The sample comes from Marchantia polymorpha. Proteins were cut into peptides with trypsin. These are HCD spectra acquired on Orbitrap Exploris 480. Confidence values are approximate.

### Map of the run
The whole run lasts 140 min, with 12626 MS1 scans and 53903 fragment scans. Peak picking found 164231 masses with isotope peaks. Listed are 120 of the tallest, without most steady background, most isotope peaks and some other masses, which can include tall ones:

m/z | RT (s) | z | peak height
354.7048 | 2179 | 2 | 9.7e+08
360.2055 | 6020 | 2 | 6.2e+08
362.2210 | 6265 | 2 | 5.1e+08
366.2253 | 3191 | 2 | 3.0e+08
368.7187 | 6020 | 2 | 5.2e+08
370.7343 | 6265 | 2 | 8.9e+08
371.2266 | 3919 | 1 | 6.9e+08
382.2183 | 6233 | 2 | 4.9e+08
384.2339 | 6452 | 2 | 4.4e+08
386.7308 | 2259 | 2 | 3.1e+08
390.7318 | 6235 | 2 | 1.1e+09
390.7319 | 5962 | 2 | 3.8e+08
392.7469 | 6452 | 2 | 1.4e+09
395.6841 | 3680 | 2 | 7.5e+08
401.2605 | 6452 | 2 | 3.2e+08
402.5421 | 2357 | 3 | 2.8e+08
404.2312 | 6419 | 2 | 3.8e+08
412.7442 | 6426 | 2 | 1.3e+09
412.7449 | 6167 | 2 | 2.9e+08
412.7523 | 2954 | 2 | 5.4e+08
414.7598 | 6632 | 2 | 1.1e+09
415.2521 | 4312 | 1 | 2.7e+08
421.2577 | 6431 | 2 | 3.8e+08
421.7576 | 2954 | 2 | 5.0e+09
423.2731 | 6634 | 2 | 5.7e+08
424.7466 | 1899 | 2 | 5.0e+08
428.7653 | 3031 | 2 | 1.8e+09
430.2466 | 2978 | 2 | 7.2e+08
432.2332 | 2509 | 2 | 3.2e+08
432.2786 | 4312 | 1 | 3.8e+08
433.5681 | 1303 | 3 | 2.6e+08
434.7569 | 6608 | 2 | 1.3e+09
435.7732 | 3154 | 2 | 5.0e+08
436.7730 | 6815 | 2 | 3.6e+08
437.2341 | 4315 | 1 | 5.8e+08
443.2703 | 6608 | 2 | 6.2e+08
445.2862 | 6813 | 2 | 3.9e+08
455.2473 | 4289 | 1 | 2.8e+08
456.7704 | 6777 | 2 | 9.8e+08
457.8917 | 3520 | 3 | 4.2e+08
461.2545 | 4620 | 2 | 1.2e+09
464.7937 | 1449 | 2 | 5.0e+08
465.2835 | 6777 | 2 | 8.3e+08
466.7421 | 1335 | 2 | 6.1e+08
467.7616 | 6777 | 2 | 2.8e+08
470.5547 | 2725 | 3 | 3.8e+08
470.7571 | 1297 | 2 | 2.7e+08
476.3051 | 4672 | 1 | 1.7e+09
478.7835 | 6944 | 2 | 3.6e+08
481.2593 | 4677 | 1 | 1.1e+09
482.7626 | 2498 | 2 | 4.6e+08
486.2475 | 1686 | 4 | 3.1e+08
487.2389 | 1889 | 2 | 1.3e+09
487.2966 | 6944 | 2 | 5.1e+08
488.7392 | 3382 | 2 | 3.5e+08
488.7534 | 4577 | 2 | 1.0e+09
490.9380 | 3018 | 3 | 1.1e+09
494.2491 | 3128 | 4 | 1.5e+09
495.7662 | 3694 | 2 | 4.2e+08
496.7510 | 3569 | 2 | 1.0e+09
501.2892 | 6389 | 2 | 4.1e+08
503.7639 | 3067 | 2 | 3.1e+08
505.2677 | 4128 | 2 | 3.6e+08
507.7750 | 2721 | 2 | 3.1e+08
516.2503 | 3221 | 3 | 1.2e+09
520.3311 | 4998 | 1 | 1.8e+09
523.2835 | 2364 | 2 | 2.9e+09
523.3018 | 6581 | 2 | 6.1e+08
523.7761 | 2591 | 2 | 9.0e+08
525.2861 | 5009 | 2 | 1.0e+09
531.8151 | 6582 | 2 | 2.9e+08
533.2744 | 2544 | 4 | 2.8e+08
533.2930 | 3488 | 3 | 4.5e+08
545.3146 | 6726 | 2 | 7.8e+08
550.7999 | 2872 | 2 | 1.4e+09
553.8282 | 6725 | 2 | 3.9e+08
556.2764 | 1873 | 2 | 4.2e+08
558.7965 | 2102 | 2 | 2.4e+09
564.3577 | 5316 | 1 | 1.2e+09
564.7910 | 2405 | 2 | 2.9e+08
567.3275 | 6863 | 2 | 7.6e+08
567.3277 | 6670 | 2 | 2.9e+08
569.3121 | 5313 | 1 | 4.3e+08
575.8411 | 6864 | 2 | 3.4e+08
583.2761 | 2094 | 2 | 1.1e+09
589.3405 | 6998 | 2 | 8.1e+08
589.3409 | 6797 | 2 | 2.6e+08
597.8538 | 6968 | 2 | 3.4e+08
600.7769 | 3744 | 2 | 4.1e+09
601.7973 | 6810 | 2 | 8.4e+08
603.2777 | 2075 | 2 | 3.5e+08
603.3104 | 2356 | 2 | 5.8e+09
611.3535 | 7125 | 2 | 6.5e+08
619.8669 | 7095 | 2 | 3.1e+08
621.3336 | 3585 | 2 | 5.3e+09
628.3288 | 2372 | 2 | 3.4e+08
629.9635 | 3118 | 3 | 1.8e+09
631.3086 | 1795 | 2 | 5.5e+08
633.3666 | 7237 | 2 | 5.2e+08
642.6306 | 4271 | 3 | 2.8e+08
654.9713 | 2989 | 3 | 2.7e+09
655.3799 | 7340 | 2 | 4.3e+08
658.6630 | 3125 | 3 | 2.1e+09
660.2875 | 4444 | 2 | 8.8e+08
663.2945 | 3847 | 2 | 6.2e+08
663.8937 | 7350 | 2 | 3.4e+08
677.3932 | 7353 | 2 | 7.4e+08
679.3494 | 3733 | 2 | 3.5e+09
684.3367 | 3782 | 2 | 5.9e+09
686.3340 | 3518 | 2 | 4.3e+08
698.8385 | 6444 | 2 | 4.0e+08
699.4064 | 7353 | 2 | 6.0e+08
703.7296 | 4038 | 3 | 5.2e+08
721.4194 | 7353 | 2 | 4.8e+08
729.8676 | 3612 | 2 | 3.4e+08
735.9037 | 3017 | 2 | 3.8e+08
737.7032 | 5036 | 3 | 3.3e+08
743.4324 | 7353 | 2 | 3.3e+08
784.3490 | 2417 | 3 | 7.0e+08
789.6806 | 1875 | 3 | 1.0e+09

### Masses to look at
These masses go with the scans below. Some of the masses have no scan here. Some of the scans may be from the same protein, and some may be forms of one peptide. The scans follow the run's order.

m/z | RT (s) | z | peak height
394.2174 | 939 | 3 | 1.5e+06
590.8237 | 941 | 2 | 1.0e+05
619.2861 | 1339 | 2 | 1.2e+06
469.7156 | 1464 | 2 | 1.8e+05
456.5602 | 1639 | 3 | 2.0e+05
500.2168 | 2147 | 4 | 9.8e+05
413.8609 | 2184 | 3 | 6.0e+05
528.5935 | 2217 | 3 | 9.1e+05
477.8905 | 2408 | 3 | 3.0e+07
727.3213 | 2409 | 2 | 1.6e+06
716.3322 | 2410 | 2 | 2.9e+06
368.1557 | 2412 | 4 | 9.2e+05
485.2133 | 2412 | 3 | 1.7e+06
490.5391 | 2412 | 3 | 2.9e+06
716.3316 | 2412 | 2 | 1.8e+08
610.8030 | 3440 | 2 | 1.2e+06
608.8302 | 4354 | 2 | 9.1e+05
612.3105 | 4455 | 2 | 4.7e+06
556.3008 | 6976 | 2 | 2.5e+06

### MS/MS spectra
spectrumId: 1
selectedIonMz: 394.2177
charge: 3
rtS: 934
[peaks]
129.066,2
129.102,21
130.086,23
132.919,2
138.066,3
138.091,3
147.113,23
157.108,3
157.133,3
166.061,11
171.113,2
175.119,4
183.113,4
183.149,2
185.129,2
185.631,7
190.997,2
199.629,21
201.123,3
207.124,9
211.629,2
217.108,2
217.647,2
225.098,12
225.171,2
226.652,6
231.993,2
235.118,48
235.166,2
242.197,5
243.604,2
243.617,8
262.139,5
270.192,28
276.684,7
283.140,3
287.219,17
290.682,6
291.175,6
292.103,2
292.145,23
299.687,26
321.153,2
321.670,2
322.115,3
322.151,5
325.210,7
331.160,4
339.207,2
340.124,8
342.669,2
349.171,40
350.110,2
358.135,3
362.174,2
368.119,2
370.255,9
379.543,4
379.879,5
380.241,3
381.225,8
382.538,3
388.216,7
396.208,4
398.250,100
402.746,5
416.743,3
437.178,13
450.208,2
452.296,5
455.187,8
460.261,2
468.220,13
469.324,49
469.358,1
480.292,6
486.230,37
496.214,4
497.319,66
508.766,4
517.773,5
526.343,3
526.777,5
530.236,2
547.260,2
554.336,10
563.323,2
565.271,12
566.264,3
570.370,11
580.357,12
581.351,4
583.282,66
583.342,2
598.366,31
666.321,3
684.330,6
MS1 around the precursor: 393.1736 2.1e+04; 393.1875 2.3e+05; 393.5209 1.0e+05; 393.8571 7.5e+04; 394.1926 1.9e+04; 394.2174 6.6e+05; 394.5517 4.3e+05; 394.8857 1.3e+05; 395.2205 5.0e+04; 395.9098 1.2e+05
Top candidate: RLQVTPHSDK
Match confidence: 0.99
Other contenders: none close
Explained peaks: {"147.113": "y1", "262.139": "y2", "349.171": "y3", "486.230": "y4", "243.617": "y4 2+", "583.282": "y5", "292.145": "y5 2+", "684.330": "y6", "342.669": "y6 2+", "270.192": "b2", "398.250": "b3", "199.629": "b3 2+", "497.319": "b4", "598.366": "b5", "299.687": "b5 2+", "416.743": "b7 2+", "460.261": "b8 2+", "517.773": "b9 2+", "129.102": "y1-H2O", "130.086": "y1-NH3", "331.160": "y3-H2O", "468.220": "y4-H2O", "565.271": "y5-H2O", "283.140": "y5-H2O 2+", "666.321": "y6-H2O", "380.241": "b3-H2O", "381.225": "b3-NH3", "480.292": "b4-NH3", "580.357": "b5-H2O", "290.682": "b5-H2O 2+", "291.175": "b5-NH3 2+", "339.207": "b6-H2O 2+", "508.766": "b9-H2O 2+", "242.197": "a2", "370.255": "a3", "469.324": "a4", "570.370": "a5", "388.216": "parent-H2O 3+", "183.113": "internal VT-H2O", "201.123": "internal VT", "207.124": "internal PH-CO", "225.098": "internal HS", "235.118": "internal PH", "322.115": "internal HSD-H2O", "322.151": "internal PHS", "340.124": "internal HSD", "437.178": "internal PHSD"}

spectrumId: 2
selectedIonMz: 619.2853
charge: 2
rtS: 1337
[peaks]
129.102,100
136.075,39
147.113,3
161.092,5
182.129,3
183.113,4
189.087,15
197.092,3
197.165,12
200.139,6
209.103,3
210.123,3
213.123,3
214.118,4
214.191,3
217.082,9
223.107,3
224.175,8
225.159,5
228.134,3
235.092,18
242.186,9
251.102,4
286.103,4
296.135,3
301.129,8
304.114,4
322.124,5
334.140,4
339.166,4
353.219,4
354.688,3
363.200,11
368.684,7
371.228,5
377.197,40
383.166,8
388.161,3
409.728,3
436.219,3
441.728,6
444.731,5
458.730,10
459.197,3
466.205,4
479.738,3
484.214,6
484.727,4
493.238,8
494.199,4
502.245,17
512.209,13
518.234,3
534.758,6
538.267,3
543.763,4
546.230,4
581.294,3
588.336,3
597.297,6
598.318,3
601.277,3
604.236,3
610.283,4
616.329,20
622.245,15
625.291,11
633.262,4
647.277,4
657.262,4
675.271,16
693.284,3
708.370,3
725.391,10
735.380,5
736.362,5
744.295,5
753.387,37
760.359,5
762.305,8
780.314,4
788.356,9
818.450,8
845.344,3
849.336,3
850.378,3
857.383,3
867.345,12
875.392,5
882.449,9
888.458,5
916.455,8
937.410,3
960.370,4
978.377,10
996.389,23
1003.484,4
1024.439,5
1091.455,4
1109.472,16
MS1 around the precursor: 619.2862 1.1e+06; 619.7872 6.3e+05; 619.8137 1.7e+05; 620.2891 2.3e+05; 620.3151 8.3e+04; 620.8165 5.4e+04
Top candidate: KLESSAHYSTD
Match confidence: 0.99
Other contenders: none close
Explained peaks: {"235.092": "y2", "322.124": "y3", "622.245": "y5", "693.284": "y6", "780.314": "y7", "867.345": "y8", "996.389": "y9", "1109.472": "y10", "242.186": "b2", "371.228": "b3", "616.329": "b6", "753.387": "b7", "377.197": "b7 2+", "916.455": "b8", "458.730": "b8 2+", "1003.484": "b9", "502.245": "b9 2+", "217.082": "y2-H2O", "304.114": "y3-H2O", "604.236": "y5-H2O", "675.271": "y6-H2O", "762.305": "y7-H2O", "849.336": "y8-H2O", "978.377": "y9-H2O", "1091.455": "y10-H2O", "546.230": "y10-H2O 2+", "224.175": "b2-H2O", "225.159": "b2-NH3", "353.219": "b3-H2O", "598.318": "b6-H2O", "735.380": "b7-H2O", "736.362": "b7-NH3", "368.684": "b7-NH3 2+", "493.238": "b9-H2O 2+", "543.763": "b10-H2O 2+", "214.191": "a2", "588.336": "a6", "725.391": "a7", "888.458": "a8", "610.283": "parent-H2O 2+", "161.092": "internal ST-CO", "189.087": "internal ST", "209.103": "internal AH", "223.107": "internal YS-CO", "251.102": "internal YS", "296.135": "internal SAH", "301.129": "internal HY", "383.166": "internal SSAH", "388.161": "internal HYS", "459.197": "internal SAHY", "136.075": "imm. Y"}

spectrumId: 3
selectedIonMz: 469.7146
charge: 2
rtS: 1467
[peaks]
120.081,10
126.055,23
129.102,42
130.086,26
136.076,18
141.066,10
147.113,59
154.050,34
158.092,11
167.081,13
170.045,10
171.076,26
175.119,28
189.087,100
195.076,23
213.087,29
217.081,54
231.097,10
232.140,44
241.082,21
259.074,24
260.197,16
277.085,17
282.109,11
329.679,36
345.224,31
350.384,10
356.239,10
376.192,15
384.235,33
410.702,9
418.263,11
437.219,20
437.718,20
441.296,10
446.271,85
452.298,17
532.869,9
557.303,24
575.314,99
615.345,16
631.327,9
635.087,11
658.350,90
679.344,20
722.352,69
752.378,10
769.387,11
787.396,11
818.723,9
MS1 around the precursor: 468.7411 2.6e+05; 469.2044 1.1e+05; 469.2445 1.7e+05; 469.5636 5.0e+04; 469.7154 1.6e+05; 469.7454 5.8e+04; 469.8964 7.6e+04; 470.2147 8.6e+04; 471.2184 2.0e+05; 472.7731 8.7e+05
Top candidate: SEM(ox)ETLGR
Match confidence: 0.99
Other contenders: none close
Explained peaks: {"175.119": "y1", "232.140": "y2", "345.224": "y3", "446.271": "y4", "575.314": "y5", "722.352": "y6", "217.081": "b2", "158.092": "y1-NH3", "557.303": "y5-H2O", "658.350": "y6-CH4SO", "787.396": "y7-CH4SO", "189.087": "a2", "437.718": "parent-CH4SO 2+", "213.087": "internal ET-H2O", "231.097": "internal ET", "259.074": "internal EM(ox)-H2O", "277.085": "internal EM(ox)"}

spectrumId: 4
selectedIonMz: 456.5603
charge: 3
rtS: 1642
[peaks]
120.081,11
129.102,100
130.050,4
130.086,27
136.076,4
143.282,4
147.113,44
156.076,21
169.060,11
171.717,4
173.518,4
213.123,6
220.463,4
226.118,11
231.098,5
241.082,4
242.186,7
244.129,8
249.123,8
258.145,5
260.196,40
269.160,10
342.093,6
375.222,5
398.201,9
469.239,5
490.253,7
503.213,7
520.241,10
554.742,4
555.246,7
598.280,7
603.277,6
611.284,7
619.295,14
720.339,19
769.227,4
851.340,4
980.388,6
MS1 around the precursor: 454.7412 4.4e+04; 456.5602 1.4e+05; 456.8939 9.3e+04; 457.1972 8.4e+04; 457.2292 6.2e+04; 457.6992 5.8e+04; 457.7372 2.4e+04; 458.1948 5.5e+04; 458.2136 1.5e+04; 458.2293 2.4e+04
Top candidate: KEFDKTEDDLK
Match confidence: 0.99
Other contenders: none close
Explained peaks: {"147.113": "y1", "260.196": "y2", "375.222": "y3", "490.253": "y4", "619.295": "y5", "720.339": "y6", "258.145": "b2", "520.241": "b4", "554.742": "b9 2+", "611.284": "b10 2+", "129.102": "y1-H2O", "130.086": "y1-NH3", "242.186": "y2-H2O", "503.213": "b4-NH3", "231.098": "internal TE", "244.129": "internal DK", "120.081": "imm. F"}

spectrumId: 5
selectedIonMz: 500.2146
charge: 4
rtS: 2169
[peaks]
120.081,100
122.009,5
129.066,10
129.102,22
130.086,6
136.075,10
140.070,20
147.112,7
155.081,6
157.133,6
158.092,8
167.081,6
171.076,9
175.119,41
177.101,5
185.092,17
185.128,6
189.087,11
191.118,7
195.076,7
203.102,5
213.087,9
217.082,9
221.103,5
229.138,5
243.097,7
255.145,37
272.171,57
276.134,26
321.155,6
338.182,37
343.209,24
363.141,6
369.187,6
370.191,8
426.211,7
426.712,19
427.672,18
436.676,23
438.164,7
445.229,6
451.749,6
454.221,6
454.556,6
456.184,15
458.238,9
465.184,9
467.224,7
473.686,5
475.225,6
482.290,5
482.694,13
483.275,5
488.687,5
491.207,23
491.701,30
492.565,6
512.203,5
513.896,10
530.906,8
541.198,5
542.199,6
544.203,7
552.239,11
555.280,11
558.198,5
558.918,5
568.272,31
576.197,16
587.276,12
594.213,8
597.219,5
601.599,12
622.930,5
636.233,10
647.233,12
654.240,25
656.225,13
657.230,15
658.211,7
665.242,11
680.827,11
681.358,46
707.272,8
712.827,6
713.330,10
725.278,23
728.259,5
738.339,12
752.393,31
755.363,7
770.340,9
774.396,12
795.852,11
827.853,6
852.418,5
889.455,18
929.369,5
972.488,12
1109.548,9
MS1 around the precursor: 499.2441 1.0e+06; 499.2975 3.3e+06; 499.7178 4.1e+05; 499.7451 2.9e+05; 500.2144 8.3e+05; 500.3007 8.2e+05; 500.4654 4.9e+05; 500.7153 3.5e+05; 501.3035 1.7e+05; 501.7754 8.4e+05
Top candidate: (ac)-AETDDGGHHM(ox)HALTEYR
Match confidence: 0.99
Other contenders: none close
Explained peaks: {"175.119": "y1", "338.182": "y2", "467.224": "y3", "568.272": "y4", "681.358": "y5", "752.393": "y6", "889.455": "y7", "445.229": "y7 2+", "587.276": "y9 2+", "712.827": "y12 2+", "770.340": "y13 2+", "513.896": "y13 3+", "827.853": "y14 2+", "552.239": "y14 3+", "243.097": "b2", "158.092": "y1-NH3", "321.155": "y2-NH3", "972.488": "y8-CH4SO", "1109.548": "y9-CH4SO", "555.280": "y9-CH4SO 2+", "680.827": "y12-CH4SO 2+", "738.339": "y13-CH4SO 2+", "795.852": "y14-CH4SO 2+", "136.075": "imm. Y", "713.330": "y12 2+ iso1"}

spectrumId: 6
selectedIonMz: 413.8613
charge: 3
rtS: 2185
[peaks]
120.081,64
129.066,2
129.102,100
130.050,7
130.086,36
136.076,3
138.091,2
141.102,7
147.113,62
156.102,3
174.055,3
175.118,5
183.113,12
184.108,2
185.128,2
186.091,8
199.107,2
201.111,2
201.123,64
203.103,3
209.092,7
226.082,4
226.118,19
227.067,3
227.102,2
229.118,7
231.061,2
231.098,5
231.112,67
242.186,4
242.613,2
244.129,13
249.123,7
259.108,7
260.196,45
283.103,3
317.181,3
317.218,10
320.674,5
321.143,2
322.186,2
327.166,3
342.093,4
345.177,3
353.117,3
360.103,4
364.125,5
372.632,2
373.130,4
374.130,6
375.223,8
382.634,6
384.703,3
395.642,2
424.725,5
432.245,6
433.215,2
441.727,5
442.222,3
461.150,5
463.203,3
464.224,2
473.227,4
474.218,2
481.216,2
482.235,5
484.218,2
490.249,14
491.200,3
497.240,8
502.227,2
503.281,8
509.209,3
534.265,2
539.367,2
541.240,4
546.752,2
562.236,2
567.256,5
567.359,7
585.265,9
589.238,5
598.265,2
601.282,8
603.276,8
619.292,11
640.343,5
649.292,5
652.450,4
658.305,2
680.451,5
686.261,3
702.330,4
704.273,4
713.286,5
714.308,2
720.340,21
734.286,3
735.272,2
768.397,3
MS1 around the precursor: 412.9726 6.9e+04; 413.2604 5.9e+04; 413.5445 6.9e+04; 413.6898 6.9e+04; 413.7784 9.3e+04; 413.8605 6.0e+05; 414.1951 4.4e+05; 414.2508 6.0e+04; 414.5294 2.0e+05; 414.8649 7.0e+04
Relative to scan 4, this peptide measures about 128.10 Da lighter. Shared peaks include scan 4's y1, y2, y3, y4, y5 and y6.
Top candidate: EFDKTEDDLK
Match confidence: 0.99
Other contenders: none close
Explained peaks: {"147.113": "y1", "260.196": "y2", "375.223": "y3", "490.249": "y4", "619.292": "y5", "720.340": "y6", "424.725": "y7 2+", "482.235": "y8 2+", "129.102": "y1-H2O", "130.086": "y1-NH3", "242.186": "y2-H2O", "473.227": "y4-NH3", "601.282": "y5-H2O", "702.330": "y6-H2O", "259.108": "b2-H2O", "374.130": "b3-H2O", "502.227": "b4-H2O", "603.276": "b5-H2O", "249.123": "a2", "327.166": "internal DKT-H2O", "342.093": "internal EDD-H2O", "345.177": "internal DKT", "360.103": "internal EDD", "461.150": "internal TEDD", "474.218": "internal DKTE", "120.081": "imm. F"}

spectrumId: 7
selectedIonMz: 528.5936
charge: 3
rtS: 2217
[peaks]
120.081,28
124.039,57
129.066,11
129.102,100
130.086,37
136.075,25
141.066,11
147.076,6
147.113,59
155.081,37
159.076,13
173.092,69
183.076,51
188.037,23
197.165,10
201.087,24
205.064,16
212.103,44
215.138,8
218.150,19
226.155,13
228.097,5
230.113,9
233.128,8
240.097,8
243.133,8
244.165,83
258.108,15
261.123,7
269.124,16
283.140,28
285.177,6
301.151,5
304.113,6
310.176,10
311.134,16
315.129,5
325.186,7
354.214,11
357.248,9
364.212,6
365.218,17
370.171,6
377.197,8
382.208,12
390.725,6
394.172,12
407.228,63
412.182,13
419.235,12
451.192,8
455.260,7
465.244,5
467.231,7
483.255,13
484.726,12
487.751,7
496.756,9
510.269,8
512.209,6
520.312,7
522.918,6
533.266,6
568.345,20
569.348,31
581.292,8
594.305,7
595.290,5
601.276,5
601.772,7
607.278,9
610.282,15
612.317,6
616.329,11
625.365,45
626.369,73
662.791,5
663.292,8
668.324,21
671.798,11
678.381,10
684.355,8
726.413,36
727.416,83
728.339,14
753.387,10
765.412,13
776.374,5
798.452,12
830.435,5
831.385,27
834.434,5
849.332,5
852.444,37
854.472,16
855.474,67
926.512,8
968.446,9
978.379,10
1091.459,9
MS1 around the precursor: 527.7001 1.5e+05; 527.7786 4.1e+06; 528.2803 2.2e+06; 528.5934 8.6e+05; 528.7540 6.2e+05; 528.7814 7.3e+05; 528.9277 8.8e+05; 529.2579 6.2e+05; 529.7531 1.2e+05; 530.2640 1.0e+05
Compared with scan 2, this peptide measures about 346.20 Da heavier. Recurring here: scan 2's b6, b7 and b7 2+. Moved by the same mass: scan 2's y2 to 581.292 (y5 here), y3 to 668.324 (y6 here), y5 to 968.446 (y8 here).
Top candidate: KLESSAHYSTDFAK
Match confidence: 0.99
Other contenders: none close
Explained peaks: {"147.113": "y1", "218.150": "y2", "365.218": "y3", "581.292": "y5", "668.324": "y6", "831.385": "y7", "968.446": "y8", "484.726": "y8 2+", "607.278": "y11 2+", "671.798": "y12 2+", "728.339": "y13 2+", "616.329": "b6", "753.387": "b7", "377.197": "b7 2+", "610.282": "b11 2+", "129.102": "y1-H2O", "130.086": "y1-NH3", "662.791": "y12-H2O 2+", "601.276": "b11-H2O 2+", "601.772": "b11-NH3 2+", "522.918": "parent-NH3 3+", "304.113": "internal ESS", "120.081": "imm. F", "136.075": "imm. Y"}
Probable second peptide in the scan: EAGATGPNLPK, charge 2, m/z 527.78; its peaks: b2 201.087, y2 244.165, b3 258.108, y3 357.248, y5 568.345, y6 625.365, y7 726.413, y9 854.472

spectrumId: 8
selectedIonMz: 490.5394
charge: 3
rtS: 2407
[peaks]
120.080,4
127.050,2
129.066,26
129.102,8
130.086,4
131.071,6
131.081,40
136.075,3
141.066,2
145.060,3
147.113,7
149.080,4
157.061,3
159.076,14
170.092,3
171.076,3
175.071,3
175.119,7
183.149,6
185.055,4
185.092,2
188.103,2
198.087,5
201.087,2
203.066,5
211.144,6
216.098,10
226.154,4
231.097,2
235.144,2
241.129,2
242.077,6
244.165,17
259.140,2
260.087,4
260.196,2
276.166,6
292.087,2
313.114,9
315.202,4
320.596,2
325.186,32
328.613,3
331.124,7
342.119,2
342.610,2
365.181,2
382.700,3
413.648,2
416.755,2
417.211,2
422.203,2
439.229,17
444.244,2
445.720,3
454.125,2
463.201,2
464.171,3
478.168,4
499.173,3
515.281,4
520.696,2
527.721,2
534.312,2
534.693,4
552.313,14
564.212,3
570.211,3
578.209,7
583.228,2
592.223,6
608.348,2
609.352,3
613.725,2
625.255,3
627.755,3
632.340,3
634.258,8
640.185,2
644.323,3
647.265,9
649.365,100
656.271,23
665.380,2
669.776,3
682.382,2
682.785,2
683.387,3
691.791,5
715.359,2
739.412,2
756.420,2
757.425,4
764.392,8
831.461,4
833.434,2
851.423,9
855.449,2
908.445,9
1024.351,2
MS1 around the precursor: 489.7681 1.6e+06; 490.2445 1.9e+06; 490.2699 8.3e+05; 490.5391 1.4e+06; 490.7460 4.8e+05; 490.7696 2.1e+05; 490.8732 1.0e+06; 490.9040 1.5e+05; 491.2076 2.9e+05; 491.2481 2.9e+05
Top candidate: SAGAEETAAEAEAPK and a calcium ion in place of two protons (+37.947 Da), position not fixed by the fragments
Match confidence: 0.90
Other contenders: none close
Explained peaks: {"147.113": "y1", "244.165": "y2", "315.202": "y3", "444.244": "y4", "515.281": "y5", "644.323": "y6", "715.359": "y7", "527.721": "y10 2+", "627.755": "y12 2+", "656.271": "y13 2+", "691.791": "y14 2+", "159.076": "b2", "216.098": "b3", "129.102": "y1-H2O", "130.086": "y1-NH3", "226.154": "y2-H2O", "647.265": "y13-H2O 2+", "682.785": "y14-H2O 2+", "141.066": "b2-H2O", "198.087": "b3-H2O", "131.081": "a2", "188.103": "a3"}

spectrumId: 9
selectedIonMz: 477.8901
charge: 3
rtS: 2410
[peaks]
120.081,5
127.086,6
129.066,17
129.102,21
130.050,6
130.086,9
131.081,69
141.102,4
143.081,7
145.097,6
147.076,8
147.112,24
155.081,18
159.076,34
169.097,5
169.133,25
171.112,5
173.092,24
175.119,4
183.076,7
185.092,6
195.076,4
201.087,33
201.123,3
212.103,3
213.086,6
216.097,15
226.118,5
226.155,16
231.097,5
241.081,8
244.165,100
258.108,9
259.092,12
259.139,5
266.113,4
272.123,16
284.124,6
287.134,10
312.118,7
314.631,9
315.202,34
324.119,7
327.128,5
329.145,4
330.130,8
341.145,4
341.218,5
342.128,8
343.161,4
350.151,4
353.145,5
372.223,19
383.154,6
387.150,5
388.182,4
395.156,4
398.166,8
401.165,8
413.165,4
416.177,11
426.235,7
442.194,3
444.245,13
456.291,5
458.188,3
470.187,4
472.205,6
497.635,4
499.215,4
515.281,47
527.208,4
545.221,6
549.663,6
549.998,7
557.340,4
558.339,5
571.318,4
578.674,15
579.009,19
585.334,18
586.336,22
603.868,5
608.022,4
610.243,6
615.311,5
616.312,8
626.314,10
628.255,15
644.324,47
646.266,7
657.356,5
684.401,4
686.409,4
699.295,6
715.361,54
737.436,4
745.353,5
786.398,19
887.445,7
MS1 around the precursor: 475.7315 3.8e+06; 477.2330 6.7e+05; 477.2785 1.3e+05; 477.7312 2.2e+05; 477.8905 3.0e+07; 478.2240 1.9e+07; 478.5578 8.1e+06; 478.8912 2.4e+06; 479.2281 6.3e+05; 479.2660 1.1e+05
Relative to scan 8, the neutral mass is about 37.95 Da lighter. Recurring here: scan 8's b3, y1, y2, y3, y4, y5, y6 and y7.
Top candidate: SAGAEETAAEAEAPK
Match confidence: 0.99
Other contenders: none close
Explained peaks: {"147.112": "y1", "244.165": "y2", "315.202": "y3", "444.245": "y4", "515.281": "y5", "644.324": "y6", "715.361": "y7", "786.398": "y8", "887.445": "y9", "159.076": "b2", "216.097": "b3", "287.134": "b4", "416.177": "b5", "545.221": "b6", "646.266": "b7", "129.102": "y1-H2O", "130.086": "y1-NH3", "226.155": "y2-H2O", "426.235": "y4-H2O", "626.314": "y6-H2O", "398.166": "b5-H2O", "527.208": "b6-H2O", "628.255": "b7-H2O", "699.295": "b8-H2O", "131.081": "a2", "259.139": "a4", "388.182": "a5", "129.066": "internal AG", "141.102": "internal AP-CO", "143.081": "internal AA", "145.097": "internal TA-CO", "155.081": "internal TA-H2O", "169.097": "internal AP", "173.092": "internal TA", "183.076": "internal AE-H2O", "201.087": "internal AE", "213.086": "internal ET-H2O", "231.097": "internal ET", "241.081": "internal EE-H2O", "258.108": "internal GAE", "259.092": "internal EE", "272.123": "internal AAE", "312.118": "internal AEE-H2O", "329.145": "internal AGAE", "330.130": "internal AEE", "343.161": "internal AAEA", "387.150": "internal GAEE", "401.165": "internal AEAE"}
Probable second peptide in the scan: RISVEVEGGEPGAK, charge 3, m/z 476.59; its peaks: y4 372.223, b4 456.291, b5 585.334, y7 615.311, b6 684.401

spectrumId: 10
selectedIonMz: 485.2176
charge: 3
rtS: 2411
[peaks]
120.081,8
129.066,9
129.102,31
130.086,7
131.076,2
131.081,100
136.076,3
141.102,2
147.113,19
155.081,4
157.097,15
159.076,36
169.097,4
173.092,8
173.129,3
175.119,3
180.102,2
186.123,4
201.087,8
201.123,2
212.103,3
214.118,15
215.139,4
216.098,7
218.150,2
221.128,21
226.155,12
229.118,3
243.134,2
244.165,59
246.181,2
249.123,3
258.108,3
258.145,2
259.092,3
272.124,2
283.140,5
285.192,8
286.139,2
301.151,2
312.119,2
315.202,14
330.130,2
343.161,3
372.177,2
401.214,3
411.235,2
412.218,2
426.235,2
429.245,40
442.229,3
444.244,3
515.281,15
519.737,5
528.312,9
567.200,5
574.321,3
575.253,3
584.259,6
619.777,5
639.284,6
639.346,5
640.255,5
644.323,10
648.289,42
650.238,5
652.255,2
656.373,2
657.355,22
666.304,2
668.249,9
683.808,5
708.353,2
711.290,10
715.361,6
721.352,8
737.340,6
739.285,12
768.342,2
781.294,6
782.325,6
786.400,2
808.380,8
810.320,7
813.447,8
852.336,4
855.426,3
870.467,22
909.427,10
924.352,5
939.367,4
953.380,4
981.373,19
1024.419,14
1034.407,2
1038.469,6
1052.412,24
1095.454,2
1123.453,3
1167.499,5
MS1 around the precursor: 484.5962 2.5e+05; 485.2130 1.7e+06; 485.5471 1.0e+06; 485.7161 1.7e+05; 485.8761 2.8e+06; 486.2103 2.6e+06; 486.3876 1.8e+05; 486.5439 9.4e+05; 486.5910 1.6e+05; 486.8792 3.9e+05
Compared with scan 9, this peptide measures about 21.98 Da heavier. Recurring here: scan 9's y1, y2, y3, y4, y5, y6, y7 and y8. Moved by the same mass: that scan's b6 to 567.200, b7 to 668.249.
Top candidate: SAGAEETAAEAEAPK with a sodium ion in place of a proton (+21.982 Da) (unlocalised)
Match confidence: 0.90
Other contenders: none close
Explained peaks: {"147.113": "y1", "244.165": "y2", "315.202": "y3", "444.244": "y4", "515.281": "y5", "258.145": "y5 2+", "644.323": "y6", "715.361": "y7", "786.400": "y8", "1038.469": "y10", "519.737": "y10 2+", "584.259": "y11 2+", "619.777": "y12 2+", "648.289": "y13 2+", "683.808": "y14 2+", "159.076": "b2", "216.098": "b3", "567.200": "b6", "668.249": "b7", "739.285": "b8", "810.320": "b9", "939.367": "b10", "129.102": "y1-H2O", "130.086": "y1-NH3", "226.155": "y2-H2O", "426.235": "y4-H2O", "575.253": "y11-H2O 2+", "639.284": "y13-H2O 2+", "650.238": "b7-H2O", "131.081": "a2", "640.255": "a7", "711.290": "a8", "782.325": "a9", "129.066": "internal AG", "141.102": "internal AP-CO", "155.081": "internal TA-H2O", "169.097": "internal AP", "173.092": "internal TA", "201.087": "internal AE", "258.108": "internal GAE", "272.124": "internal AAE", "312.119": "internal EAE-H2O", "330.130": "internal EAE", "343.161": "internal AAEA"}

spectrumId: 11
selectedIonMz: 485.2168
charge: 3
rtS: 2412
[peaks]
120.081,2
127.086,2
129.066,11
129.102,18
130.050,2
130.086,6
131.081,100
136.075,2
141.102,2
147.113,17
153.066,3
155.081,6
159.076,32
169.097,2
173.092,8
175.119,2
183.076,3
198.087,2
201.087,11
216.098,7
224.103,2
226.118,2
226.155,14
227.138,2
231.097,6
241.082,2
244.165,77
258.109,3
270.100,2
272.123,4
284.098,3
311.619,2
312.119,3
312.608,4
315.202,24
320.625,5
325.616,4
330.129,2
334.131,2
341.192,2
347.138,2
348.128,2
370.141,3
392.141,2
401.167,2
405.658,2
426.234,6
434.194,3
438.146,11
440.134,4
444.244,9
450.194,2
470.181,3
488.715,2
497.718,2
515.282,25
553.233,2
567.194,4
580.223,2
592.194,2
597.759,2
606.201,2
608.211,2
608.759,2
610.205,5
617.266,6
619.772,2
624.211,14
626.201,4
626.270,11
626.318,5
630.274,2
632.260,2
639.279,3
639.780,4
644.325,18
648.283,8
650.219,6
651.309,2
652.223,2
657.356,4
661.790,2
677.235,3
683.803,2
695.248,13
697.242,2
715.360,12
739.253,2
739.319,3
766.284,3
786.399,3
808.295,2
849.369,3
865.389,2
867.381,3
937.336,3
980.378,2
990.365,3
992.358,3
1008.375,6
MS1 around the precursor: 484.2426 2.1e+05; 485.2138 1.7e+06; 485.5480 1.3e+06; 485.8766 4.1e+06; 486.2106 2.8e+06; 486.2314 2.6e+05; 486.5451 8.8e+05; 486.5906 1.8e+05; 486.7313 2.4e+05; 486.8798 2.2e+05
The same precursor as scan 10 and at about the same time. A modification may sit on another residue here, which would move the fragments between the two sites. Shared peaks include that scan's y4, y5, y6, y7, y8, y12 2+, y13 2+ and y14 2+.
Top candidate: SAGAEETAAEAEAPK plus a sodium ion in place of a proton (+21.982 Da), site not determined
Match confidence: 0.90
Other contenders: none close
Explained peaks: {"147.113": "y1", "244.165": "y2", "315.202": "y3", "444.244": "y4", "515.282": "y5", "644.325": "y6", "715.360": "y7", "786.399": "y8", "619.772": "y12 2+", "648.283": "y13 2+", "683.803": "y14 2+", "159.076": "b2", "216.098": "b3", "129.102": "y1-H2O", "130.086": "y1-NH3", "226.155": "y2-H2O", "227.138": "y2-NH3", "426.234": "y4-H2O", "626.318": "y6-H2O", "639.279": "y13-H2O 2+", "639.780": "y13-NH3 2+", "198.087": "b3-H2O", "131.081": "a2", "129.066": "internal AG", "141.102": "internal AP-CO", "155.081": "internal TA-H2O", "169.097": "internal AP", "173.092": "internal TA", "183.076": "internal AE-H2O", "201.087": "internal AE", "231.097": "internal ET", "272.123": "internal AAE", "312.119": "internal EAE-H2O", "330.129": "internal EAE", "401.167": "internal AEAE"}

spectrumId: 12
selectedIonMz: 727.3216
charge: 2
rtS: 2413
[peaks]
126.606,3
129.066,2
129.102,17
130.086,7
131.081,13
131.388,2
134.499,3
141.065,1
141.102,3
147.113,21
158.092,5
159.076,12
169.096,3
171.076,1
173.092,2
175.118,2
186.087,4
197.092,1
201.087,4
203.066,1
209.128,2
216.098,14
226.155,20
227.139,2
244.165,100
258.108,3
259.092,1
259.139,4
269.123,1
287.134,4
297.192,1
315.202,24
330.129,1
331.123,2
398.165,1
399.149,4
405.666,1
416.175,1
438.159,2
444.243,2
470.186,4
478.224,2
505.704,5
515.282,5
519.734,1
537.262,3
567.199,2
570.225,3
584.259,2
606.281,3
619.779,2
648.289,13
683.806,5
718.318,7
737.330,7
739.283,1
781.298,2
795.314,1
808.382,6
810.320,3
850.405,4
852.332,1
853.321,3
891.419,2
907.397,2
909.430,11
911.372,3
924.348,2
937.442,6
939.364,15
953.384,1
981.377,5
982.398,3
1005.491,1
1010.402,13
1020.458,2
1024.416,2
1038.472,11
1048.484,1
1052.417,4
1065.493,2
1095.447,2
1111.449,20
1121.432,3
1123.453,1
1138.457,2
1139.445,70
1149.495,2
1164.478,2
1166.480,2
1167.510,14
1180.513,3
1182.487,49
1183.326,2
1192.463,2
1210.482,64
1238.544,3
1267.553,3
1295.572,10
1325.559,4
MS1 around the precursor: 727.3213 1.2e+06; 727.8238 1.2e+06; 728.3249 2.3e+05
Top candidate: unidentified

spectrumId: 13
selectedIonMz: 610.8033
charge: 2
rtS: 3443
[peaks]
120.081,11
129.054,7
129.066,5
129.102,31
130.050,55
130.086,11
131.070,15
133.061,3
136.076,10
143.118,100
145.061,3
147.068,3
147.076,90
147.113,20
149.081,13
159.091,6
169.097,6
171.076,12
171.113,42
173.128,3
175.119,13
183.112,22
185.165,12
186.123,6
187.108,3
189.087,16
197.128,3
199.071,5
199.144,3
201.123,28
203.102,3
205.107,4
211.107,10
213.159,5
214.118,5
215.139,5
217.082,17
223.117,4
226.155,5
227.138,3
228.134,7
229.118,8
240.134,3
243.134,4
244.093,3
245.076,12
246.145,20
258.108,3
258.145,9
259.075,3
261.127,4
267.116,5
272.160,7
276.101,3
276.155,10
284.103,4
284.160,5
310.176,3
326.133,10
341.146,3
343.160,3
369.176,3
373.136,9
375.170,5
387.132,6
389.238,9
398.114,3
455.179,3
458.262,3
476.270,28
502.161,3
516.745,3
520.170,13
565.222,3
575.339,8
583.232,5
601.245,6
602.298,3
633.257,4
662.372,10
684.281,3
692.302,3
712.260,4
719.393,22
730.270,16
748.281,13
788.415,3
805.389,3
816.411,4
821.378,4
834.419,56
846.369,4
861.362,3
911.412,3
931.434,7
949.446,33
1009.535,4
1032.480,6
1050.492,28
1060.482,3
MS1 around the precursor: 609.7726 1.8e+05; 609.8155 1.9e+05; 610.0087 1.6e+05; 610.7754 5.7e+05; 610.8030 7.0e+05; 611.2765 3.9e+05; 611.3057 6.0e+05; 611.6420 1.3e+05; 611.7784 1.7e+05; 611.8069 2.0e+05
Top candidate: GLTDN(deam)GSVSLEK
Match confidence: 0.99
Other contenders: none close
Explained peaks: {"147.113": "y1", "276.155": "y2", "389.238": "y3", "476.270": "y4", "575.339": "y5", "662.372": "y6", "719.393": "y7", "834.419": "y8", "949.446": "y9", "1050.492": "y10", "171.113": "b2", "272.160": "b3", "129.102": "y1-H2O", "130.086": "y1-NH3", "258.145": "y2-H2O", "458.262": "y4-H2O", "816.411": "y8-H2O", "931.434": "y9-H2O", "1032.480": "y10-H2O", "516.745": "y10-H2O 2+", "369.176": "b4-H2O", "143.118": "a2"}

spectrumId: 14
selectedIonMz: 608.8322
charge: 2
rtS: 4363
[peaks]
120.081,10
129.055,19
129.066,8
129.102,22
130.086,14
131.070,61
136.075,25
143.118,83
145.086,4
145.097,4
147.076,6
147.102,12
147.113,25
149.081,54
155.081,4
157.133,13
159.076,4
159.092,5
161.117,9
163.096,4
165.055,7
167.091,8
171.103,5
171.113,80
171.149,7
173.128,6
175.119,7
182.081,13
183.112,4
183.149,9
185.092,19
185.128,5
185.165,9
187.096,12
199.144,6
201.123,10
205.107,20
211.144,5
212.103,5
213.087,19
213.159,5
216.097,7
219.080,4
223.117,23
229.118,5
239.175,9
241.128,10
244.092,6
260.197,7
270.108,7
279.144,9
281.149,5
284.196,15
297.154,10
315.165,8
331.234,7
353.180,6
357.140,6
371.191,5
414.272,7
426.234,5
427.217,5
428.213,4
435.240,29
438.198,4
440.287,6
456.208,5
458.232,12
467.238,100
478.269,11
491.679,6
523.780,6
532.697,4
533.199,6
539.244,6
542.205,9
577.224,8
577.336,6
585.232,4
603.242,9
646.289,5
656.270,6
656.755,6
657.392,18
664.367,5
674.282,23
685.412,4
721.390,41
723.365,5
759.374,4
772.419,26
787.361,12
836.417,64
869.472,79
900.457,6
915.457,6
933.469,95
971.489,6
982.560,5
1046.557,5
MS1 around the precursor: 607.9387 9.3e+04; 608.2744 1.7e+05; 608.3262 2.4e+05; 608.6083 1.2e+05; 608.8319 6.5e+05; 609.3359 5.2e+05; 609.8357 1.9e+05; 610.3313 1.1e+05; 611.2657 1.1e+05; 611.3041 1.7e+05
Top candidate: GILPDGSVM(ox)AIK
Match confidence: 0.99
Other contenders: none close
Explained peaks: {"147.113": "y1", "260.197": "y2", "331.234": "y3", "478.269": "y4", "577.336": "y5", "664.367": "y6", "721.390": "y7", "836.417": "y8", "933.469": "y9", "467.238": "y9 2+", "1046.557": "y10", "523.780": "y10 2+", "171.113": "b2", "284.196": "b3", "129.102": "y1-H2O", "130.086": "y1-NH3", "414.272": "y4-CH4SO", "657.392": "y7-CH4SO", "772.419": "y8-CH4SO", "869.472": "y9-CH4SO", "915.457": "y9-H2O", "435.240": "y9-CH4SO 2+", "458.232": "y9-H2O 2+", "982.560": "y10-CH4SO", "143.118": "a2", "270.108": "internal PDG", "357.140": "internal PDGS", "456.208": "internal PDGSV", "603.242": "internal PDGSVM(ox)"}

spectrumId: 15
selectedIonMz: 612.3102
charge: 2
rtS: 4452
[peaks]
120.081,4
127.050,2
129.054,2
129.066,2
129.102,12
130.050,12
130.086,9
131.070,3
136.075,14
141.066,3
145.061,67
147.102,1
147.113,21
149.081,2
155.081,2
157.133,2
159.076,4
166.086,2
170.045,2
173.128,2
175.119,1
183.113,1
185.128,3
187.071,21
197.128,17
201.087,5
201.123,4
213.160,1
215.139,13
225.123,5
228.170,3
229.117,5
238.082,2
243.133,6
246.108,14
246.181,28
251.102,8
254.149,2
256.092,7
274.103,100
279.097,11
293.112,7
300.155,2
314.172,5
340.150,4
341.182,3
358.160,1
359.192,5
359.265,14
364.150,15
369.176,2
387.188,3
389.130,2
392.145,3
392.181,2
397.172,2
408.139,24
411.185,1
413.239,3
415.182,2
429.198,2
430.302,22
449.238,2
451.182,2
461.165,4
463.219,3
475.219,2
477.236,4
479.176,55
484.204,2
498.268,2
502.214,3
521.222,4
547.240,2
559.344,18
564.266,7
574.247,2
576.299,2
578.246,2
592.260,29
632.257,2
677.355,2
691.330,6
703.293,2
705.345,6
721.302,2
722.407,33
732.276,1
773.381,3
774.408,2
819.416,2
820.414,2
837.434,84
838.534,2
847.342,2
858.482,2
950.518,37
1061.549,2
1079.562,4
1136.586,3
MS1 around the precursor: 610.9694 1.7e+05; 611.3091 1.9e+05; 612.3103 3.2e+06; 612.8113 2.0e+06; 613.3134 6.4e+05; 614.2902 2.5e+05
Top candidate: SGEIDYEAIVK
Match confidence: 0.99
Other contenders: none close
Explained peaks: {"147.113": "y1", "246.181": "y2", "359.265": "y3", "430.302": "y4", "559.344": "y5", "722.407": "y6", "837.434": "y7", "950.518": "y8", "1079.562": "y9", "1136.586": "y10", "145.061": "b2", "274.103": "b3", "387.188": "b4", "502.214": "b5", "129.102": "y1-H2O", "130.086": "y1-NH3", "228.170": "y2-H2O", "819.416": "y7-H2O", "820.414": "y7-NH3", "1061.549": "y9-H2O", "127.050": "b2-H2O", "256.092": "b3-H2O", "369.176": "b4-H2O", "484.204": "b5-H2O", "847.342": "b8-H2O", "246.108": "a3", "359.192": "a4", "157.133": "internal AI-CO", "159.076": "internal GE-CO", "185.128": "internal AI", "187.071": "internal GE", "201.087": "internal EA", "201.123": "internal ID-CO", "213.160": "internal IV", "215.139": "internal EI-CO", "225.123": "internal EI-H2O", "229.117": "internal ID", "243.133": "internal EI", "251.102": "internal DY-CO", "279.097": "internal DY", "293.112": "internal YE", "300.155": "internal GEI", "314.172": "internal EAI", "340.150": "internal EID-H2O", "358.160": "internal EID", "364.150": "internal YEA", "392.181": "internal IDY", "408.139": "internal DYE", "413.239": "internal EAIV", "415.182": "internal GEID", "477.236": "internal YEAI", "479.176": "internal DYEA", "521.222": "internal EIDY", "136.075": "imm. Y"}

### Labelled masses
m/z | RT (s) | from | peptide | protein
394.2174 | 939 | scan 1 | RLQVTPHSDK | Protein kinase domain-containing protein (A0A176WDN2)
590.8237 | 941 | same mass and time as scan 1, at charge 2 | RLQVTPHSDK | Protein kinase domain-containing protein (A0A176WDN2)
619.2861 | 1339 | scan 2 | KLESSAHYSTD | AAA+ ATPase domain-containing protein (A0A176VLC5)
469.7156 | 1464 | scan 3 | SEM(ox)ETLGR | Protein kinase domain-containing protein (A0A176WDN2)
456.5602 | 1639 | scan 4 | KEFDKTEDDLK | AAA+ ATPase domain-containing protein (A0A176VLC5)
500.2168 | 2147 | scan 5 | (ac)-AETDDGGHHM(ox)HALTEYR | AAA+ ATPase domain-containing protein (A0A176VLC5)
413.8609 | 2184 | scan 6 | EFDKTEDDLK | AAA+ ATPase domain-containing protein (A0A176VLC5)
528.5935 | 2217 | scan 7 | KLESSAHYSTDFAK | AAA+ ATPase domain-containing protein (A0A176VLC5)
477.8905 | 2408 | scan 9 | SAGAEETAAEAEAPK | Uncharacterized protein (A0A176W938)
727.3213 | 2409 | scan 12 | unknown | -
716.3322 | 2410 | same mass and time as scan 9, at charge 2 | SAGAEETAAEAEAPK | Uncharacterized protein (A0A176W938)
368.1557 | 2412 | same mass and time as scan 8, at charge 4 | SAGAEETAAEAEAPK, carrying a calcium ion in place of two protons (+37.947 Da) at an undetermined site | Uncharacterized protein (A0A176W938)
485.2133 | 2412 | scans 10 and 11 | SAGAEETAAEAEAPK plus a sodium ion in place of a proton (+21.982 Da), site not determined | Uncharacterized protein (A0A176W938)
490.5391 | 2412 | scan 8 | SAGAEETAAEAEAPK and a calcium ion in place of two protons (+37.947 Da), position not fixed by the fragments | Uncharacterized protein (A0A176W938)
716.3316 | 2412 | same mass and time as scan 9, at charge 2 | SAGAEETAAEAEAPK | Uncharacterized protein (A0A176W938)
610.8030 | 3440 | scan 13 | GLTDN(deam)GSVSLEK | Protein kinase domain-containing protein (A0A176WDN2)
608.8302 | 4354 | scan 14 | GILPDGSVM(ox)AIK | Protein kinase domain-containing protein (A0A176WDN2)
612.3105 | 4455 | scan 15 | SGEIDYEAIVK | AAA+ ATPase domain-containing protein (A0A176VLC5)
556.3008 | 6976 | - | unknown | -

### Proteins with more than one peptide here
- Scans 1, 3, 13 and 14: 4 peptides of Protein kinase domain-containing protein (AXG93_1629s1070, A0A176WDN2). These scans cover residues 471-492, 496-503 and 560-571 of its 791 residues.
- Scans 2, 4, 5, 6, 7 and 15: 6 peptides of AAA+ ATPase domain-containing protein (AXG93_2550s1050, A0A176VLC5). These scans cover residues 2-18, 92-102, 377-387 and 433-446 of its 447 residues.